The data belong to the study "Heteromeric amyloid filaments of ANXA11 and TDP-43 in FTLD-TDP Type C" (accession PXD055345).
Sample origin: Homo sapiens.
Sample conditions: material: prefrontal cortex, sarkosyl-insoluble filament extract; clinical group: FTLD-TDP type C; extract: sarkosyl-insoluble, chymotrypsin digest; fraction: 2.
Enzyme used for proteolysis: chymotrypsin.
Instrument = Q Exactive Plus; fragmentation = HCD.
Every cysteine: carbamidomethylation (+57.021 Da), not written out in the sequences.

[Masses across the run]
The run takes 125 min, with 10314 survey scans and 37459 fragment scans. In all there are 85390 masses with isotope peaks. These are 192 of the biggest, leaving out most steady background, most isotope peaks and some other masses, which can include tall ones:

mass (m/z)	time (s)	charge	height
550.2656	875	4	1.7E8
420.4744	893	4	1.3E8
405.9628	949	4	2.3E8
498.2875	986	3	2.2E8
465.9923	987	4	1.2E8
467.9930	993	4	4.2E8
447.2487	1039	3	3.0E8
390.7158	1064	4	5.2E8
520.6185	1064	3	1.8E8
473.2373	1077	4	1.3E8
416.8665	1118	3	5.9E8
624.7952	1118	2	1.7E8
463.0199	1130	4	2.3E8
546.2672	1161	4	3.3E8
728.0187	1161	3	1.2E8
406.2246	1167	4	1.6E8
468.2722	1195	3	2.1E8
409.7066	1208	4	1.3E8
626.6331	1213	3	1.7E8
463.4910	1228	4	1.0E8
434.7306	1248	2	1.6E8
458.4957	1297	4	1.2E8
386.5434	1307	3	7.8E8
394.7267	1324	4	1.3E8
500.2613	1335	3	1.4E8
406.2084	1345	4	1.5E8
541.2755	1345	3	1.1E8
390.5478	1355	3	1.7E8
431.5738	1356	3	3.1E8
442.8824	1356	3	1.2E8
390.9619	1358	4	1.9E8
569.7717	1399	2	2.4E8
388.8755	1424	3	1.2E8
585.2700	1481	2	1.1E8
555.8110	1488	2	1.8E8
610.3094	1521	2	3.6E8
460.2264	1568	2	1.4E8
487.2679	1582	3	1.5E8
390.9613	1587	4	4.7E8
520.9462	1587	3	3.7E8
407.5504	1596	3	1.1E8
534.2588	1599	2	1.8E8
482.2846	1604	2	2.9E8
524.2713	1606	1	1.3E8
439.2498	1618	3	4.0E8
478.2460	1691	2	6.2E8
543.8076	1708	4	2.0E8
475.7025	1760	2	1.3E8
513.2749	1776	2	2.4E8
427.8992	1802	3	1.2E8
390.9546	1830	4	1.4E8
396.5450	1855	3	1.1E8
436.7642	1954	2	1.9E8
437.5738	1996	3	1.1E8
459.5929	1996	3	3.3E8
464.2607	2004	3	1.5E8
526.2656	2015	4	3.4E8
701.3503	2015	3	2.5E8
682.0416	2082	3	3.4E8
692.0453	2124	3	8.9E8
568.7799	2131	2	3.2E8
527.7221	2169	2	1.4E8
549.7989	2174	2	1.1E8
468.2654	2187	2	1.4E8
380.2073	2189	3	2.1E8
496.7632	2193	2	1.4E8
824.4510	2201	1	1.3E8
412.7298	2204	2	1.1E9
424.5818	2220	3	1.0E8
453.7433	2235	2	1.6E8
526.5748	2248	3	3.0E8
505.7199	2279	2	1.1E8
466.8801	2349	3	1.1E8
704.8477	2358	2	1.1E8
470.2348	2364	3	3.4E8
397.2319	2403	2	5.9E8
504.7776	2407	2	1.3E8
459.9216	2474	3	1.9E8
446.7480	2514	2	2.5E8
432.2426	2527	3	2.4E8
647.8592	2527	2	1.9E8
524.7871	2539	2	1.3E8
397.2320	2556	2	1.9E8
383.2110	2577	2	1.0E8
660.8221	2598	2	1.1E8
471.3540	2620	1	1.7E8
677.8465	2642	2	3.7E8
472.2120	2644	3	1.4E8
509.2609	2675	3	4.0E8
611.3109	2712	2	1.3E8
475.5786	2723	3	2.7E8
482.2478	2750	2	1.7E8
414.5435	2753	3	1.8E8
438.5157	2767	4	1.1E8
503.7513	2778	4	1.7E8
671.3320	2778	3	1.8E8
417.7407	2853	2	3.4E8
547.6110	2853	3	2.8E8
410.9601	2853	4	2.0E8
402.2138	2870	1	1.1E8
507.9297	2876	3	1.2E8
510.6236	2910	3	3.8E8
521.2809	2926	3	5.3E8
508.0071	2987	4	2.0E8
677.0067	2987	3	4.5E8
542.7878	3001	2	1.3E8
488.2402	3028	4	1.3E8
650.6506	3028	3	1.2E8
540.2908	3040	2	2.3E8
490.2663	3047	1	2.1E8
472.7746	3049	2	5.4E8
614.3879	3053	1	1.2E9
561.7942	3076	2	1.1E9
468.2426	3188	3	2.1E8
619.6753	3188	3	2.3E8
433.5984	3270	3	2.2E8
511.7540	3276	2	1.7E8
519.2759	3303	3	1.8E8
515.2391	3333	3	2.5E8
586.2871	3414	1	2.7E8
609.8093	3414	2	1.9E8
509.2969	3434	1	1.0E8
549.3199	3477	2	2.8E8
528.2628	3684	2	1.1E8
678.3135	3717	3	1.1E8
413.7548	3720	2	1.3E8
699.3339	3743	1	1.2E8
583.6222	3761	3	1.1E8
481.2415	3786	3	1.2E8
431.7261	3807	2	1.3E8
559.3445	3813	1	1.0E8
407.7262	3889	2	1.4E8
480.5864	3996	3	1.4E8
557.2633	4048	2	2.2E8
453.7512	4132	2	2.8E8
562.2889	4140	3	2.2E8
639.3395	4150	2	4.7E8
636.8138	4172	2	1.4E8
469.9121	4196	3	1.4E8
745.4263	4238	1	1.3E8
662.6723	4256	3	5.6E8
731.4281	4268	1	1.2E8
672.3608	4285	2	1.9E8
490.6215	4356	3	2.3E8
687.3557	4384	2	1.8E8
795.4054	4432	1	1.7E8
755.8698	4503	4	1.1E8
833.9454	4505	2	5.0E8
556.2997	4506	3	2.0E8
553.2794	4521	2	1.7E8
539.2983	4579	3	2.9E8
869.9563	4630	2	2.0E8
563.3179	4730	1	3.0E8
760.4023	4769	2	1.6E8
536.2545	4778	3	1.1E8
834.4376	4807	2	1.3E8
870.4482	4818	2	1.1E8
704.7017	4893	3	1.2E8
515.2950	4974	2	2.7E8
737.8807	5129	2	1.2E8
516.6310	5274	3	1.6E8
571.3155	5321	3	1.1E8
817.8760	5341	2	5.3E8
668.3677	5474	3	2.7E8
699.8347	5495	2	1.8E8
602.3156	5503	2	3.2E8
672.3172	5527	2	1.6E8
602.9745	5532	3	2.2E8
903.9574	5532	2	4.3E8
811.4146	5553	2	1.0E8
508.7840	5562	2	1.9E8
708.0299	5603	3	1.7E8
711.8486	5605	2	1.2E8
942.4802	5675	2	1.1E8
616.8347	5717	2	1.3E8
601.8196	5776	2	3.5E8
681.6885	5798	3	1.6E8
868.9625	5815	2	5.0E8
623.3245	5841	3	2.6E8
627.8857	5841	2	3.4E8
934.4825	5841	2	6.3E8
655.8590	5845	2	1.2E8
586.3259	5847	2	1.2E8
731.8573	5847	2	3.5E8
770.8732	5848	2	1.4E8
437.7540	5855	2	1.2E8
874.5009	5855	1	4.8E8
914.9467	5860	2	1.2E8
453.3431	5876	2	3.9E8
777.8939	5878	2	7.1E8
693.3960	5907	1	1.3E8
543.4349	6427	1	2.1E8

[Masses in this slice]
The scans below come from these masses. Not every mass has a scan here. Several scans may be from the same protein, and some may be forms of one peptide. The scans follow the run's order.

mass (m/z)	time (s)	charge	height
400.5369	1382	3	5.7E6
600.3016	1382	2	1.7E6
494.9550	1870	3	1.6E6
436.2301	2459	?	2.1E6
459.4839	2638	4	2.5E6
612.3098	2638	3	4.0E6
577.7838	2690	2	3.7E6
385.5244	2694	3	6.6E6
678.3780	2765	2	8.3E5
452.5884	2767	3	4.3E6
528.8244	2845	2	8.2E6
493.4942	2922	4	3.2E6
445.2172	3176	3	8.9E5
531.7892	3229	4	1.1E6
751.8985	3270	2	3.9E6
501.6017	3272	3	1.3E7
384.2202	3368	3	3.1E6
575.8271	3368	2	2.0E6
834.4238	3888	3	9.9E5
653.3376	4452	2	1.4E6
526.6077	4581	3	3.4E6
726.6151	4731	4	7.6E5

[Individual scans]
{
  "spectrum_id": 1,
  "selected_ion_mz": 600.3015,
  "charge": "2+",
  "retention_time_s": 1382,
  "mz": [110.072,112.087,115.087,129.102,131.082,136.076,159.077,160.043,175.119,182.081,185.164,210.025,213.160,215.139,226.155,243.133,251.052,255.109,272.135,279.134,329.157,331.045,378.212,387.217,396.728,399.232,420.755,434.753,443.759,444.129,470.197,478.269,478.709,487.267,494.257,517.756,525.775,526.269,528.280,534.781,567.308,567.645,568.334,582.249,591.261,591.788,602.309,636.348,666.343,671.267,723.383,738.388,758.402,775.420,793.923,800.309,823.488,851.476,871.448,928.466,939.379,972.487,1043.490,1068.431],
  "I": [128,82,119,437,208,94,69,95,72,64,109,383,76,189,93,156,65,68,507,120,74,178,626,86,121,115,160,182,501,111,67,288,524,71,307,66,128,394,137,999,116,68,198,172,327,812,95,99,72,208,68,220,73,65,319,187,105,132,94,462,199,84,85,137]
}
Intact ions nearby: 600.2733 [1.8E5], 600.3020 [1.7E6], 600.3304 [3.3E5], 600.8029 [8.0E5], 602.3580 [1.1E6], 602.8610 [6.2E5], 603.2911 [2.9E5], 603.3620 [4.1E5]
Rank 1: RDGPPLRGSNM
Assignment confidence: 0.99
Source protein: Eukaryotic translation initiation factor 4H (EIF4H, Q15056)
Annotation:
* 112.087 = imm(R-NH3)
* 255.109 = b2-NH3
* 272.135 = b2
* 329.157 = b3
* 396.728 = b7++
* 525.775 = b10++
* 591.788 = precursor-NH3++
* 636.348 = b6
* 775.420 = b7-NH3
* 871.448 = y8
* 928.466 = y9
* 1043.490 = y10

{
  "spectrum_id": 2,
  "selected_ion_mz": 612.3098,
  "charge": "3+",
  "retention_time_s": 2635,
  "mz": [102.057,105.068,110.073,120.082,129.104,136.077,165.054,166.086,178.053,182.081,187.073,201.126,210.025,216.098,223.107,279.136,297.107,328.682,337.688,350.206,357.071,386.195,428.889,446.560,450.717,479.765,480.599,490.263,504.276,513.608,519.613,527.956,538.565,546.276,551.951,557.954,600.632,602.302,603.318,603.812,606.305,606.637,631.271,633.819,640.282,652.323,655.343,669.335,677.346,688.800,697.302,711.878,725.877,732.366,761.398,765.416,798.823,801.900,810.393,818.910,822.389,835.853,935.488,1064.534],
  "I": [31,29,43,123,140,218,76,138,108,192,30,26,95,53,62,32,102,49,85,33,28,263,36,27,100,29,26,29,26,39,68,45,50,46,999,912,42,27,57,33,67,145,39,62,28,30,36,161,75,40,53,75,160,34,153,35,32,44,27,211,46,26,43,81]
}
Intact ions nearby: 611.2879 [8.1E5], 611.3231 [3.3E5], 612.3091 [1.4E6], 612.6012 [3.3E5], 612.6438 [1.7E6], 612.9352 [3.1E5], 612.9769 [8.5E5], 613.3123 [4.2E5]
Rank 1: SQRQRDELNRAIADY
Assignment confidence: 0.99
Source protein: Platelet-activating factor acetylhydrolase IB subunit beta (PAFAH1B1, P43034)
Annotation:
* 136.077 = imm(Y)
* 182.081 = y1
* 216.098 = b2
* 297.107 = y2
* 328.682 = b5++
* 386.195 = b6++
* 450.717 = b7++
* 606.305 = precursor-H2O+++
* 606.637 = precursor-NH3+++
* 633.819 = b10-NH3++
* 669.335 = b11-NH3++
* 725.877 = b12-NH3++
* 732.366 = y12++
* 761.398 = b13-NH3++
* 801.900 = y13-NH3++
* 818.910 = b14-NH3++
* 935.488 = y8
* 1064.534 = y9

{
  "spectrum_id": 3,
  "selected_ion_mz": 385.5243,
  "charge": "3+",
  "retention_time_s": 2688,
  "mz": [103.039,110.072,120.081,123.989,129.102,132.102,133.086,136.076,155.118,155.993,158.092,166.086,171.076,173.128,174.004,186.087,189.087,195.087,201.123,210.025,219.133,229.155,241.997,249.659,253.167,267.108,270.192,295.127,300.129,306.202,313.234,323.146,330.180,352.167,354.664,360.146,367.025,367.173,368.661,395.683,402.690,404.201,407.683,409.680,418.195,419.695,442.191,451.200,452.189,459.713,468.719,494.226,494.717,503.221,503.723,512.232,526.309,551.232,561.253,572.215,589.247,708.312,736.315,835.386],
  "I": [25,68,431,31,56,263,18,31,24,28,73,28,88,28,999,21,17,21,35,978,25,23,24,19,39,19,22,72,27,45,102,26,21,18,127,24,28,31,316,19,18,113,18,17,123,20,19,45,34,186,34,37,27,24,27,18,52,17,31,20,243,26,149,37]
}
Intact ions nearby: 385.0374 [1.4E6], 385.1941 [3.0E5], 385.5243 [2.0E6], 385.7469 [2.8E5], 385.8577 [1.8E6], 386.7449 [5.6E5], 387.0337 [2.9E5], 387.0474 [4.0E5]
Rank 1: NAHEHFVTSL
Assignment confidence: 0.99
Source protein: Platelet-activating factor acetylhydrolase IB subunit beta (PAFAH1B1, P43034)
Annotation:
* 110.072 = imm(H)
* 120.081 = imm(F)
* 132.102 = y1
* 158.092 = a2
* 171.076 = internal TS-H2O
* 186.087 = b2
* 189.087 = internal TS
* 201.123 = y2-H2O
* 219.133 = y2
* 267.108 = internal HE
* 295.127 = b5++
* 323.146 = b3
* 360.146 = b6-NH3++
* 368.661 = b6++
* 409.680 = b7-NH3++
* 418.195 = b7++
* 452.189 = b4
* 459.713 = b8-H2O++
* 468.719 = b8++
* 503.723 = b9-NH3++
* 512.232 = b9++
* 551.232 = internal HEHF
* 561.253 = a5
* 572.215 = b5-NH3
* 589.247 = b5
* 736.315 = b6
* 835.386 = b7

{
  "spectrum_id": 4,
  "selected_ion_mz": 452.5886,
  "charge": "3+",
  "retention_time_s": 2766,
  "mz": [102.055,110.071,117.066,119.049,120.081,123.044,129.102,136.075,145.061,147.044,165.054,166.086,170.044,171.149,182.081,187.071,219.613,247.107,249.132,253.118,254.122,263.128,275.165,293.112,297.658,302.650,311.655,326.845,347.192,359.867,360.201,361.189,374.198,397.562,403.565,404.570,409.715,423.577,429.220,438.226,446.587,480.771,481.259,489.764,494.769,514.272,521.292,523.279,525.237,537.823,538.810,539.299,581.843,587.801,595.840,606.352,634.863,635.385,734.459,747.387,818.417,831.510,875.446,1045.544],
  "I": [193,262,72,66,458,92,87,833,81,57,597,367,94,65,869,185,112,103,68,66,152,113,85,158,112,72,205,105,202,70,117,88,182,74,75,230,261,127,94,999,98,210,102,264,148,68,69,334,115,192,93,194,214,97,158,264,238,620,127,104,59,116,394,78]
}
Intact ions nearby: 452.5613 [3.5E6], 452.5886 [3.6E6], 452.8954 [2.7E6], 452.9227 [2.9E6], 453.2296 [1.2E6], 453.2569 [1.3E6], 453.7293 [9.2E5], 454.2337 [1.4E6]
Rank 1: SGHRSPVTRVIF
Assignment confidence: 0.99
Source protein: Platelet-activating factor acetylhydrolase IB subunit beta (PAFAH1B1, P43034)
Annotation:
* 110.071 = imm(H)
* 117.066 = a2
* 120.081 = imm(F)
* 145.061 = b2
* 166.086 = y1
* 219.613 = b4++
* 254.122 = a3
* 263.128 = b5++
* 302.650 = b6-H2O++
* 311.655 = b6++
* 361.189 = b7++
* 404.570 = y10+++
* 423.577 = y11+++
* 446.587 = precursor-H2O+++
* 489.764 = b9++
* 537.823 = y9++
* 539.299 = b10++
* 595.840 = b11++
* 606.352 = y10++
* 634.863 = y11++
* 635.385 = y5
* 734.459 = y6
* 831.510 = y7
Probable second peptide in the scan: HRLGGPEAGLGEY (3+), giving y1 182.081, b5 521.292, b7 747.387, b9 875.446, b11 1045.544

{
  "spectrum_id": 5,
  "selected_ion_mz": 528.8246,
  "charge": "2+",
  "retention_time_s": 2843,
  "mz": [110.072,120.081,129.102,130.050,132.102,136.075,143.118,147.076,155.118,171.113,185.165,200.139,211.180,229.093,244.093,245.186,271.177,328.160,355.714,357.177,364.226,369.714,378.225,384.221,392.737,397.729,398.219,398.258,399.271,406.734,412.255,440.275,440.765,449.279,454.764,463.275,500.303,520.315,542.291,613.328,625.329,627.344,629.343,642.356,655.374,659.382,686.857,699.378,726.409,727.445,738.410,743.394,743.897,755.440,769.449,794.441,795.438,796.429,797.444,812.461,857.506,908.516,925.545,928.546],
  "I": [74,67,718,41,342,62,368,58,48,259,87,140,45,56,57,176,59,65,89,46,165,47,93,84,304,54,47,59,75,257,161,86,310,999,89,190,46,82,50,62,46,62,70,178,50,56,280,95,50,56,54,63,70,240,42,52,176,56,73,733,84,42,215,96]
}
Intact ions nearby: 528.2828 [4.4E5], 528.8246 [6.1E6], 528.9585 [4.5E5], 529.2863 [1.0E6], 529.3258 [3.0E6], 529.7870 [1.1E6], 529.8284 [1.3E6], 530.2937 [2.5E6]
Rank 1: KAAKNEIGIL
Assignment confidence: 0.99
Source protein: CaM kinase-like vesicle-associated protein (CAMKV, Q8NCB2)
Annotation:
* 132.102 = y1
* 200.139 = b2
* 245.186 = y2
* 271.177 = b3
* 357.177 = internal NEI
* 369.714 = b7-NH3++
* 378.225 = b7++
* 397.729 = b8-H2O++
* 398.219 = b8-NH3++
* 399.271 = b4
* 406.734 = b8++
* 454.764 = b9-NH3++
* 463.275 = b9++
* 520.315 = precursor-NH3++
* 625.329 = b6-NH3
* 642.356 = b6
* 727.445 = a7
* 738.410 = b7-NH3
* 755.440 = b7
* 769.449 = y7-NH3
* 795.438 = b8-NH3
* 812.461 = b8
* 857.506 = y8
* 908.516 = b9-NH3
* 925.545 = b9
* 928.546 = y9

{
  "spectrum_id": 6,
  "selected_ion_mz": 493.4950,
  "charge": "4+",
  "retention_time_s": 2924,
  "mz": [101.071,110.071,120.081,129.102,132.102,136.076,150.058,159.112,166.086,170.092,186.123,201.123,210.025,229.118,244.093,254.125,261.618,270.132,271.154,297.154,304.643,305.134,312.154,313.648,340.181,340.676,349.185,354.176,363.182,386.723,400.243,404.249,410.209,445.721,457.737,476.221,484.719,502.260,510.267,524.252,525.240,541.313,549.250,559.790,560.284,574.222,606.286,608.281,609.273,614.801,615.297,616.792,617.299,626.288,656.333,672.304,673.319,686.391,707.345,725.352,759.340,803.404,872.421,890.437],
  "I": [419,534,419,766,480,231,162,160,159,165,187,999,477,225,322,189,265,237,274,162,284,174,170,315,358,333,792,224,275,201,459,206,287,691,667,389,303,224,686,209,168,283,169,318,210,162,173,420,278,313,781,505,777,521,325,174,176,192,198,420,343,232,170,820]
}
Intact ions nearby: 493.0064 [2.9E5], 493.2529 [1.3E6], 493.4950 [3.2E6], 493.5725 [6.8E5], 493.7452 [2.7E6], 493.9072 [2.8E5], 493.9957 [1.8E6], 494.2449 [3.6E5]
Rank 1: KGHTDSVQDISFDHSGKL
Assignment confidence: 0.99
Source protein: Platelet-activating factor acetylhydrolase IB subunit beta (PAFAH1B1, P43034)
Annotation:
* 101.071 = imm(Q)
* 110.071 = imm(H)
* 120.081 = imm(F)
* 132.102 = y1
* 159.112 = y3++
* 186.123 = b2
* 201.123 = internal IS
* 229.118 = internal DI
* 244.093 = internal QD
* 261.618 = b5-NH3++
* 270.132 = b5++
* 271.154 = y5++
* 304.643 = b6-H2O++
* 305.134 = b6-NH3++
* 313.648 = b6++
* 354.176 = b7-H2O++
* 363.182 = b7++
* 404.249 = y4
* 445.721 = y8++
* 484.719 = b9++
* 502.260 = y9++
* 541.313 = y5
* 608.281 = b6-H2O
* 614.801 = y11-H2O++
* 615.297 = y11-NH3++
* 626.288 = b6
* 656.333 = y6
* 707.345 = b7-H2O
* 725.352 = b7
* 803.404 = y7
* 872.421 = y8-H2O
* 890.437 = y8

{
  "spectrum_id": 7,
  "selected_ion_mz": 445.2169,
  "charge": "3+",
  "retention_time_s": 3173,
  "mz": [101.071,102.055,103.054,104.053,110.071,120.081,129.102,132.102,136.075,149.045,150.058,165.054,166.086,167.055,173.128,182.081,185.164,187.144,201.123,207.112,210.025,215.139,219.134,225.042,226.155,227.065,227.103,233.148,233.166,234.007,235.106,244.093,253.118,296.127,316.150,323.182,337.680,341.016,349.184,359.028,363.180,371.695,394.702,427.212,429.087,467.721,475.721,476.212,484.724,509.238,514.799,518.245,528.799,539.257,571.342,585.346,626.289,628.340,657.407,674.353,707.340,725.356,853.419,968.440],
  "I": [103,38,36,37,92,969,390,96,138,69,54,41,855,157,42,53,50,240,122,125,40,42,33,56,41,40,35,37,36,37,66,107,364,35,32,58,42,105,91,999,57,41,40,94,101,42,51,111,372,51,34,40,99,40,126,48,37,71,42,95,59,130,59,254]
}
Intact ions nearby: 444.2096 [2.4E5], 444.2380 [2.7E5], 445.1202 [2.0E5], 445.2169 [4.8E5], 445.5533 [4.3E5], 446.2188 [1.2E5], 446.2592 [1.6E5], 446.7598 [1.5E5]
Against scan 6, the neutral mass is about 637.32 Da lighter. Shared peaks include that scan's b6, b7, b7++ and b9++. Moved by the same mass: scan 6's y7 to 166.086 (y1 here), y8 to 253.118 (y2 here).
Rank 1: KGHTDSVQDISF
Assignment confidence: 0.99
Source protein: Platelet-activating factor acetylhydrolase IB subunit beta (PAFAH1B1, P43034)
Annotation:
* 101.071 = imm(Q)
* 110.071 = imm(H)
* 120.081 = imm(F)
* 166.086 = y1
* 173.128 = internal IS-CO
* 201.123 = internal IS
* 235.106 = y2-H2O
* 244.093 = internal QD
* 253.118 = y2
* 316.150 = internal DIS
* 323.182 = b3
* 363.180 = b7++
* 427.212 = b8++
* 475.721 = b9-H2O++
* 476.212 = b9-NH3++
* 484.724 = b9++
* 539.257 = b5
* 626.289 = b6
* 707.340 = b7-H2O
* 725.356 = b7
* 853.419 = b8
* 968.440 = b9

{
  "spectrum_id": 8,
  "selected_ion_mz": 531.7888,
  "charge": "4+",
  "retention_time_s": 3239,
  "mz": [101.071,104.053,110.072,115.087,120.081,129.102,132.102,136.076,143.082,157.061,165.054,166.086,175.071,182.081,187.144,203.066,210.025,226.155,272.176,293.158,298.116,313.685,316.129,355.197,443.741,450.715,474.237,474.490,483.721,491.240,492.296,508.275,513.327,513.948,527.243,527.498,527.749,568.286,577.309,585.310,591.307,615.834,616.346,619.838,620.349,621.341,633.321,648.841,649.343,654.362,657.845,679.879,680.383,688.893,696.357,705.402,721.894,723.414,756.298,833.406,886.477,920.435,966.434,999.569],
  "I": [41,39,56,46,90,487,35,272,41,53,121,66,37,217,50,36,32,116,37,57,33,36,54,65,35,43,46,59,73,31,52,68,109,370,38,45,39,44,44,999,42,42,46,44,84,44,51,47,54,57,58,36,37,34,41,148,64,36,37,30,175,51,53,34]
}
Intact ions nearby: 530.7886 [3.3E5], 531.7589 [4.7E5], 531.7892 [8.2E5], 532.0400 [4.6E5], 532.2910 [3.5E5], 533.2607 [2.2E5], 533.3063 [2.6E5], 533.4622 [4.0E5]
Rank 1: GQKRDPKEWIPRPPEKY
Assignment confidence: 0.90
Source protein: Platelet-activating factor acetylhydrolase IB subunit beta (PAFAH1B1, P43034)
Annotation:
* 101.071 = imm(Q)
* 136.076 = imm(Y)
* 182.081 = y1
* 226.155 = internal PK
* 293.158 = b5++
* 298.116 = internal EW-H2O
* 316.129 = internal EW
* 355.197 = internal PKE
* 443.741 = y7++
* 513.948 = y12+++
* 568.286 = b5-NH3
* 577.309 = internal PRPPE
* 585.310 = b5
* 619.838 = b10++
* 633.321 = y5
* 648.841 = y10-H2O++
* 649.343 = y10-H2O++ M+1
* 654.362 = internal PKEWI
* 657.845 = y10++
* 705.402 = internal PRPPEK
* 721.894 = y11++
* 886.477 = y7
* 999.569 = y8

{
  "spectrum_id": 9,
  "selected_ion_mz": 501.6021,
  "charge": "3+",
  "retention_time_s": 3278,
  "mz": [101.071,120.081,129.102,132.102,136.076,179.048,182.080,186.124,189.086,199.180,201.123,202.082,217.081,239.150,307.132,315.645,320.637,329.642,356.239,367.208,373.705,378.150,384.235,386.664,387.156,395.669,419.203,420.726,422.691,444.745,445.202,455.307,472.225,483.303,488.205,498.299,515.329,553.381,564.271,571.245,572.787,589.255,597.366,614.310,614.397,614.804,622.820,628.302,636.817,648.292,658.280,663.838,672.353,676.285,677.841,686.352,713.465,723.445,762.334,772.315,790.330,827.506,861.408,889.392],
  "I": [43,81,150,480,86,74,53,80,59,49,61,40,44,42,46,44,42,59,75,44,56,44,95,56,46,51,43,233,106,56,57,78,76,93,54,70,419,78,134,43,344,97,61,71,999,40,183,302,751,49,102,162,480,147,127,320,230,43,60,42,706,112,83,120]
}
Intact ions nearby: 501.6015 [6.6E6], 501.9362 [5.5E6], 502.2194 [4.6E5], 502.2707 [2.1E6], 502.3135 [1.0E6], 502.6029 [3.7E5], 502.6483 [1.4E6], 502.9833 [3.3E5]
Rank 1: SERDTSNVVRQVL
Assignment confidence: 0.99
Source protein: CaM kinase-like vesicle-associated protein (CAMKV, Q8NCB2)
Annotation:
* 101.071 = imm(Q)
* 132.102 = y1
* 189.086 = a2
* 202.082 = internal SN
* 217.081 = b2
* 329.642 = b6-H2O++
* 384.235 = internal VRQ
* 386.664 = b7-H2O++
* 387.156 = b7-NH3++
* 395.669 = b7++
* 445.202 = b8++
* 483.303 = internal VVRQ
* 488.205 = b4
* 498.299 = y4-NH3
* 515.329 = y4
* 564.271 = b10-NH3++
* 571.245 = b5-H2O
* 572.787 = b10++
* 589.255 = b5
* 597.366 = y5-NH3
* 614.397 = y5
* 628.302 = b11-NH3++
* 636.817 = b11++
* 648.292 = a6
* 658.280 = b6-H2O
* 676.285 = b6
* 677.841 = b12-NH3++
* 686.352 = b12++
* 713.465 = y6
* 762.334 = a7
* 772.315 = b7-H2O
* 790.330 = b7
* 827.506 = y7
* 861.408 = a8
* 889.392 = b8

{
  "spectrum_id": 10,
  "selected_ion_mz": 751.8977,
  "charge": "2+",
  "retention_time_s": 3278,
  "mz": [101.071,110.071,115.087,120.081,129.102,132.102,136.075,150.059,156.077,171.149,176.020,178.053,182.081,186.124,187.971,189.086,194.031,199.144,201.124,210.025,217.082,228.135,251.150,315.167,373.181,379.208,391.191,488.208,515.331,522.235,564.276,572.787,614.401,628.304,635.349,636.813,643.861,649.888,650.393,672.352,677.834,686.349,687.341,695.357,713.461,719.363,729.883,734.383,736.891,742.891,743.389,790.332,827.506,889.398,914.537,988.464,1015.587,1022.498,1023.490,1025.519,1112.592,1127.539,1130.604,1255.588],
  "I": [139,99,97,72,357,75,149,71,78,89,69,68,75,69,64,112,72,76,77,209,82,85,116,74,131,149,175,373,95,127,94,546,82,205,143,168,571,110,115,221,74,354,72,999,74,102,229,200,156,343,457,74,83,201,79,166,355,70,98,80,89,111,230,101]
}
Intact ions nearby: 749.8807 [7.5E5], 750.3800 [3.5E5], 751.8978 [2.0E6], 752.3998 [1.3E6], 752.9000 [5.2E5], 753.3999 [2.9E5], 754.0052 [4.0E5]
The same neutral mass as scan 9, at another charge and at about the same time. Recurring here: scan 9's b10++, b11++, b12++, y1, y4, y5, y6 and y7.
Rank 1: SERDTSNVVRQVL
Assignment confidence: 0.99
Source protein: CaM kinase-like vesicle-associated protein (CAMKV, Q8NCB2)
Annotation:
* 101.071 = imm(Q)
* 132.102 = y1
* 171.149 = internal VV-CO
* 189.086 = a2
* 199.144 = internal VV
* 217.082 = b2
* 228.135 = internal QV
* 373.181 = b3
* 488.208 = b4
* 515.331 = y4
* 564.276 = b10-NH3++
* 572.787 = b10++
* 614.401 = y5
* 628.304 = b11-NH3++
* 635.349 = y11-NH3++
* 636.813 = b11++
* 643.861 = y11++
* 677.834 = b12-NH3++
* 686.349 = b12++
* 713.461 = y6
* 742.891 = precursor-H2O++
* 743.389 = precursor-NH3++
* 790.332 = b7
* 827.506 = y7
* 889.398 = b8
* 914.537 = y8
* 988.464 = b9
* 1015.587 = y9
* 1112.592 = y10-H2O
* 1127.539 = b10-NH3
* 1130.604 = y10
* 1255.588 = b11-NH3

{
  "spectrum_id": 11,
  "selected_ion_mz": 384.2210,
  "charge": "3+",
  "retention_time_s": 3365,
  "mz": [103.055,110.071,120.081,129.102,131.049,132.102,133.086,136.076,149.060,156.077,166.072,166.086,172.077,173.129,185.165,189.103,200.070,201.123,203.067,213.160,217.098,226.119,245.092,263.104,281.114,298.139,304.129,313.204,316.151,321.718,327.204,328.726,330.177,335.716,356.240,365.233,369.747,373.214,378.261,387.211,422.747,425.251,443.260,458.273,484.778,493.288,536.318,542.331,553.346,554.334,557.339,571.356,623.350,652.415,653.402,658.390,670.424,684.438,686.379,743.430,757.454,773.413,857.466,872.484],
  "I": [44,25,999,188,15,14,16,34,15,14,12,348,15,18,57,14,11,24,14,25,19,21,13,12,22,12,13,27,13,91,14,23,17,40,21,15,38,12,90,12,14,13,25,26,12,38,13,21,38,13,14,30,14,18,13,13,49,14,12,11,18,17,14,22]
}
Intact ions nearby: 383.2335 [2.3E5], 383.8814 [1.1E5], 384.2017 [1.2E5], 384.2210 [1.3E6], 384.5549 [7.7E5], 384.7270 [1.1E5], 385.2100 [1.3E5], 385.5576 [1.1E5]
Rank 1: KNSKIVISDF
Assignment confidence: 0.99
Source protein: CaM kinase-like vesicle-associated protein (CAMKV, Q8NCB2)
Annotation:
* 120.081 = imm(F)
* 166.086 = y1
* 173.129 = internal IS-CO
* 185.165 = internal IV-CO
* 201.123 = internal IS
* 203.067 = internal SD
* 213.160 = internal IV
* 226.119 = b2-NH3
* 263.104 = y2-H2O
* 281.114 = y2
* 298.139 = internal ISD-H2O
* 316.151 = internal ISD
* 327.204 = b6-NH3++
* 330.177 = b3
* 335.716 = b6++
* 443.260 = internal NSKI
* 458.273 = b4
* 484.778 = b9-NH3++
* 493.288 = b9++
* 553.346 = b5-H2O
* 554.334 = b5-NH3
* 571.356 = b5
* 652.415 = b6-H2O
* 653.402 = b6-NH3
* 670.424 = b6

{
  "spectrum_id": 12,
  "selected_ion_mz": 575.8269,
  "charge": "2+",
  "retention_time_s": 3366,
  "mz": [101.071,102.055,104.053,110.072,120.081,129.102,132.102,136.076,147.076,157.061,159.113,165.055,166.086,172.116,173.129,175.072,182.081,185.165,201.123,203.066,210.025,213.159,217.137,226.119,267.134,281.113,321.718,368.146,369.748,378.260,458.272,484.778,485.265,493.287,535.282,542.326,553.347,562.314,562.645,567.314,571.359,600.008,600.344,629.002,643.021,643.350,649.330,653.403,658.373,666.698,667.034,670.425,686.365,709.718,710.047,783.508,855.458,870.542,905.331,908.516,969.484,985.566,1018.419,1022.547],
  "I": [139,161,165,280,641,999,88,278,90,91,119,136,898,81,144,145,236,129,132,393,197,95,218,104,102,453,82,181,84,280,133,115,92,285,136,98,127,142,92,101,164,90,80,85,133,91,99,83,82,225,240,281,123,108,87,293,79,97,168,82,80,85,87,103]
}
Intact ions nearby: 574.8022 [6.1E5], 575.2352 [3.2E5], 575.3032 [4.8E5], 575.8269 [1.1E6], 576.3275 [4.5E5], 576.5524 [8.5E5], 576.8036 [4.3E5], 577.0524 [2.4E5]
Same neutral mass as scan 11, at another charge and at about the same time. The peaks in common include that scan's b4, b5, b6, b9++, y1 and y2.
Rank 1: KNSKIVISDF
Assignment confidence: 0.99
Source protein: CaM kinase-like vesicle-associated protein (CAMKV, Q8NCB2)
Annotation:
* 120.081 = imm(F)
* 166.086 = y1
* 226.119 = b2-NH3
* 281.113 = y2
* 368.146 = y3
* 458.272 = b4
* 484.778 = b9-NH3++
* 493.287 = b9++
* 553.347 = b5-H2O
* 567.314 = precursor-NH3++
* 571.359 = b5
* 653.403 = b6-NH3
* 670.425 = b6
* 783.508 = b7
* 870.542 = b8
* 908.516 = y8
* 985.566 = b9
* 1022.547 = y9

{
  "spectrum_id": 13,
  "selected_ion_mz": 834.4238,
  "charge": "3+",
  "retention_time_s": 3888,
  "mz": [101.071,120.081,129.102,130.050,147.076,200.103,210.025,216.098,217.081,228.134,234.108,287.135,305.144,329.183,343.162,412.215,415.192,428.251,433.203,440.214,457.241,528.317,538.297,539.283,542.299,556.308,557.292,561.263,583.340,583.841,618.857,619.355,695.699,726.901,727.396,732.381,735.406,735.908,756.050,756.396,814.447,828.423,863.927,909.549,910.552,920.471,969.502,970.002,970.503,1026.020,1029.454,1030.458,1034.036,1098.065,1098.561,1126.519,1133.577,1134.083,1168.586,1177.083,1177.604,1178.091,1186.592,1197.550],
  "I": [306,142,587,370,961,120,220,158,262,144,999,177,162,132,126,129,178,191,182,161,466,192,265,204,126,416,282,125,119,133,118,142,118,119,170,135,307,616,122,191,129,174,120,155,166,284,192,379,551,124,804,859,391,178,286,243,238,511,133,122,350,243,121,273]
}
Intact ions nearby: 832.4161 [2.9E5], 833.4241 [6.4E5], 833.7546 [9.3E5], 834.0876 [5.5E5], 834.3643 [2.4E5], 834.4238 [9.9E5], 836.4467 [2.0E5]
Rank 1: not identified

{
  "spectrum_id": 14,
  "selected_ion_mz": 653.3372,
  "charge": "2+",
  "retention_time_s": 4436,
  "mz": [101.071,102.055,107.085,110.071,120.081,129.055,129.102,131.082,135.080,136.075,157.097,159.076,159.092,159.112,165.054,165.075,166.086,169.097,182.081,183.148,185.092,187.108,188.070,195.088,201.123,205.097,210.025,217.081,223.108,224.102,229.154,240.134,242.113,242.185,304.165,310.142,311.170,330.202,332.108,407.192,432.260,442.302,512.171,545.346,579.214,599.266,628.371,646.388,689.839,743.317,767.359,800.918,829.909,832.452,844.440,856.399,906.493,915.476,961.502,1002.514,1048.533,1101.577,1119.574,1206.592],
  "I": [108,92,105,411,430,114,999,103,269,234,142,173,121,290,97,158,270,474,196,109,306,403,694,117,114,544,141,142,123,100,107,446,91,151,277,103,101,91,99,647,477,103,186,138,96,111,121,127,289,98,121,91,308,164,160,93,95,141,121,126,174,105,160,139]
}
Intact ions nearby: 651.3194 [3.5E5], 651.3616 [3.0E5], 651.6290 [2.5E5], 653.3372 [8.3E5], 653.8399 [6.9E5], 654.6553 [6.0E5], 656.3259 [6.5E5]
Rank 1: VSASEDATIKVW
Assignment confidence: 0.99
Source protein: Platelet-activating factor acetylhydrolase IB subunit beta (PAFAH1B1, P43034)
Annotation:
* 102.055 = imm(E)
* 159.092 = imm(W)
* 159.112 = a2
* 169.097 = b2-H2O
* 187.108 = b2
* 205.097 = y1
* 240.134 = b3-H2O
* 304.165 = y2
* 332.108 = internal SED
* 432.260 = y3
* 442.302 = internal TIKV
* 545.346 = y4
* 628.371 = y5-H2O
* 646.388 = y5
* 743.317 = b8-H2O
* 832.452 = y7
* 856.399 = b9-H2O
* 961.502 = y8
* 1002.514 = b10
* 1048.533 = y9
* 1101.577 = b11
* 1119.574 = y10
* 1206.592 = y11

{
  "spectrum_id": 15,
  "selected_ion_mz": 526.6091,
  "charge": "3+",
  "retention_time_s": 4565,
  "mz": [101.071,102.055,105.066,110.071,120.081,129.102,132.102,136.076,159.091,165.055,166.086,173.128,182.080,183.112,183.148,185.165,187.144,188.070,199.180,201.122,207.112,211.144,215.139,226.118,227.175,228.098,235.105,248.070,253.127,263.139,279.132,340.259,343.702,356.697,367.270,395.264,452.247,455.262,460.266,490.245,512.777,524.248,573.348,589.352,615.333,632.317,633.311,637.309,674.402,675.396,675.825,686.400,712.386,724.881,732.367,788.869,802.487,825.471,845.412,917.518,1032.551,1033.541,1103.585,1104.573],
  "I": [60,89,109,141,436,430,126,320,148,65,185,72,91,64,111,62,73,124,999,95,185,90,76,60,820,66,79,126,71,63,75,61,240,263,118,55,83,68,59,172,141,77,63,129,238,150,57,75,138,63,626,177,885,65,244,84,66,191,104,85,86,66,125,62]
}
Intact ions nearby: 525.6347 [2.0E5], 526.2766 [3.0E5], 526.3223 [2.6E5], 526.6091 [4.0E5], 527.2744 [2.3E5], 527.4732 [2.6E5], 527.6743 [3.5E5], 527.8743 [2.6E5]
Rank 1: ILSCADDKTLRVW with an M+1 precursor
Assignment confidence: 0.99
Source protein: Platelet-activating factor acetylhydrolase IB subunit beta (PAFAH1B1, P43034)
Annotation:
* 159.091 = imm(W)
* 199.180 = a2
* 227.175 = b2
* 460.266 = y3
* 573.348 = y4
* 632.317 = y10++
* 674.402 = y5
* 675.825 = y11++
* 732.367 = y12++
* 802.487 = y6
* 917.518 = y7
* 1032.551 = y8
* 1103.585 = y9

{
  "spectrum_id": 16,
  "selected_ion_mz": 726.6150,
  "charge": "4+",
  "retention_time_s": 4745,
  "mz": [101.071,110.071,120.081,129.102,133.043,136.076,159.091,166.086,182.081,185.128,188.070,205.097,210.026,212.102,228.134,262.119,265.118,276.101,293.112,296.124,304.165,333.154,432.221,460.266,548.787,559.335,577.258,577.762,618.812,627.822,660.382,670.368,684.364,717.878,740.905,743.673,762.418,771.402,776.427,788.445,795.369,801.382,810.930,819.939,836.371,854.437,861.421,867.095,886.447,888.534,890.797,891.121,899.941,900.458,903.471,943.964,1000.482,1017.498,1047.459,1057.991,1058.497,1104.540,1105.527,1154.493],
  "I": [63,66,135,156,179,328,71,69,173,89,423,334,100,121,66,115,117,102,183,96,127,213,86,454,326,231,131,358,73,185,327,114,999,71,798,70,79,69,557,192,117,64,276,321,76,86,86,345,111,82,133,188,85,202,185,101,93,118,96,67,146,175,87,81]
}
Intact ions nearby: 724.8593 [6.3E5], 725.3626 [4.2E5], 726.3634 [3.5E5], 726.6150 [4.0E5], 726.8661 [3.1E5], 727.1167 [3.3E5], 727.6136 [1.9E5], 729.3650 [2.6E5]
Rank 1: VRMVRPNQDGTLIASCSNDQTVRVW with an M+1 precursor
Assignment confidence: 0.90
Next best: VRMVRPNQDGTLIASCSN[+0.9840]DQTVRVW - 0.05
Either deamidation, or the instrument picked a heavier isotope.
Source protein: Platelet-activating factor acetylhydrolase IB subunit beta (PAFAH1B1, P43034)
Annotation (first sequence):
* 101.071 = imm(Q)
* 120.081 = b2-NH3++
* 133.043 = imm(C(cam))
* 159.091 = imm(W)
* 185.128 = internal IA
* 205.097 = y1
* 212.102 = internal PN
* 304.165 = y2
* 460.266 = y3
* 548.787 = b9++
* 559.335 = y4
* 618.812 = b11-H2O++
* 627.822 = b11++
* 660.382 = y5
* 684.364 = b12++
* 740.905 = b13++
* 776.427 = b14++
* 788.445 = y6
* 810.930 = b15-H2O++
* 819.939 = b15++
* 867.095 = b23+++
* 886.447 = y7-NH3
* 903.471 = y7
* 1104.540 = y9

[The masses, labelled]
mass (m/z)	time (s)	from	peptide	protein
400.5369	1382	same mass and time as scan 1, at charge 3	RDGPPLRGSNM	EIF4H
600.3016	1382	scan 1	RDGPPLRGSNM	EIF4H
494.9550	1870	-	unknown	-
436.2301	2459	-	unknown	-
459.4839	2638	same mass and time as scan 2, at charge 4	SQRQRDELNRAIADY	PAFAH1B1
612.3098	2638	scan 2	SQRQRDELNRAIADY	PAFAH1B1
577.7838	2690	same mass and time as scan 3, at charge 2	NAHEHFVTSL	PAFAH1B1
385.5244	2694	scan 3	NAHEHFVTSL	PAFAH1B1
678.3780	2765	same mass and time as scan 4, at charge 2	SGHRSPVTRVIF	PAFAH1B1
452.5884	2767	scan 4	SGHRSPVTRVIF	PAFAH1B1
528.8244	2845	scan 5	KAAKNEIGIL	CAMKV
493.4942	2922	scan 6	KGHTDSVQDISFDHSGKL	PAFAH1B1
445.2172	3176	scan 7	KGHTDSVQDISF	PAFAH1B1
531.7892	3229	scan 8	GQKRDPKEWIPRPPEKY	PAFAH1B1
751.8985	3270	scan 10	SERDTSNVVRQVL	CAMKV
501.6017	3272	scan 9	SERDTSNVVRQVL	CAMKV
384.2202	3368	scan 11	KNSKIVISDF	CAMKV
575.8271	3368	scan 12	KNSKIVISDF	CAMKV
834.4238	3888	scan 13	unknown	-
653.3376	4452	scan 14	VSASEDATIKVW	PAFAH1B1
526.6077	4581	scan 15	ILSCADDKTLRVW with an M+1 precursor	PAFAH1B1
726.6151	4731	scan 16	VRMVRPNQDGTLIASCSNDQTVRVW with an M+1 precursor	PAFAH1B1

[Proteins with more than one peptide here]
- Scans 2, 3, 4, 6, 7, 8, 14, 15 and 16: 9 peptides of Platelet-activating factor acetylhydrolase IB subunit beta (PAFAH1B1, P43034). These scans cover residues 4-18, 86-102, 105-116, 124-135, 147-164, 237-261, 353-365 and 377-386 of its 410 residues.
- Scans 5, 9, 10, 11 and 12: 3 peptides of CaM kinase-like vesicle-associated protein (CAMKV, Q8NCB2). These scans cover residues 65-74, 118-130 and 158-167 of its 501 residues.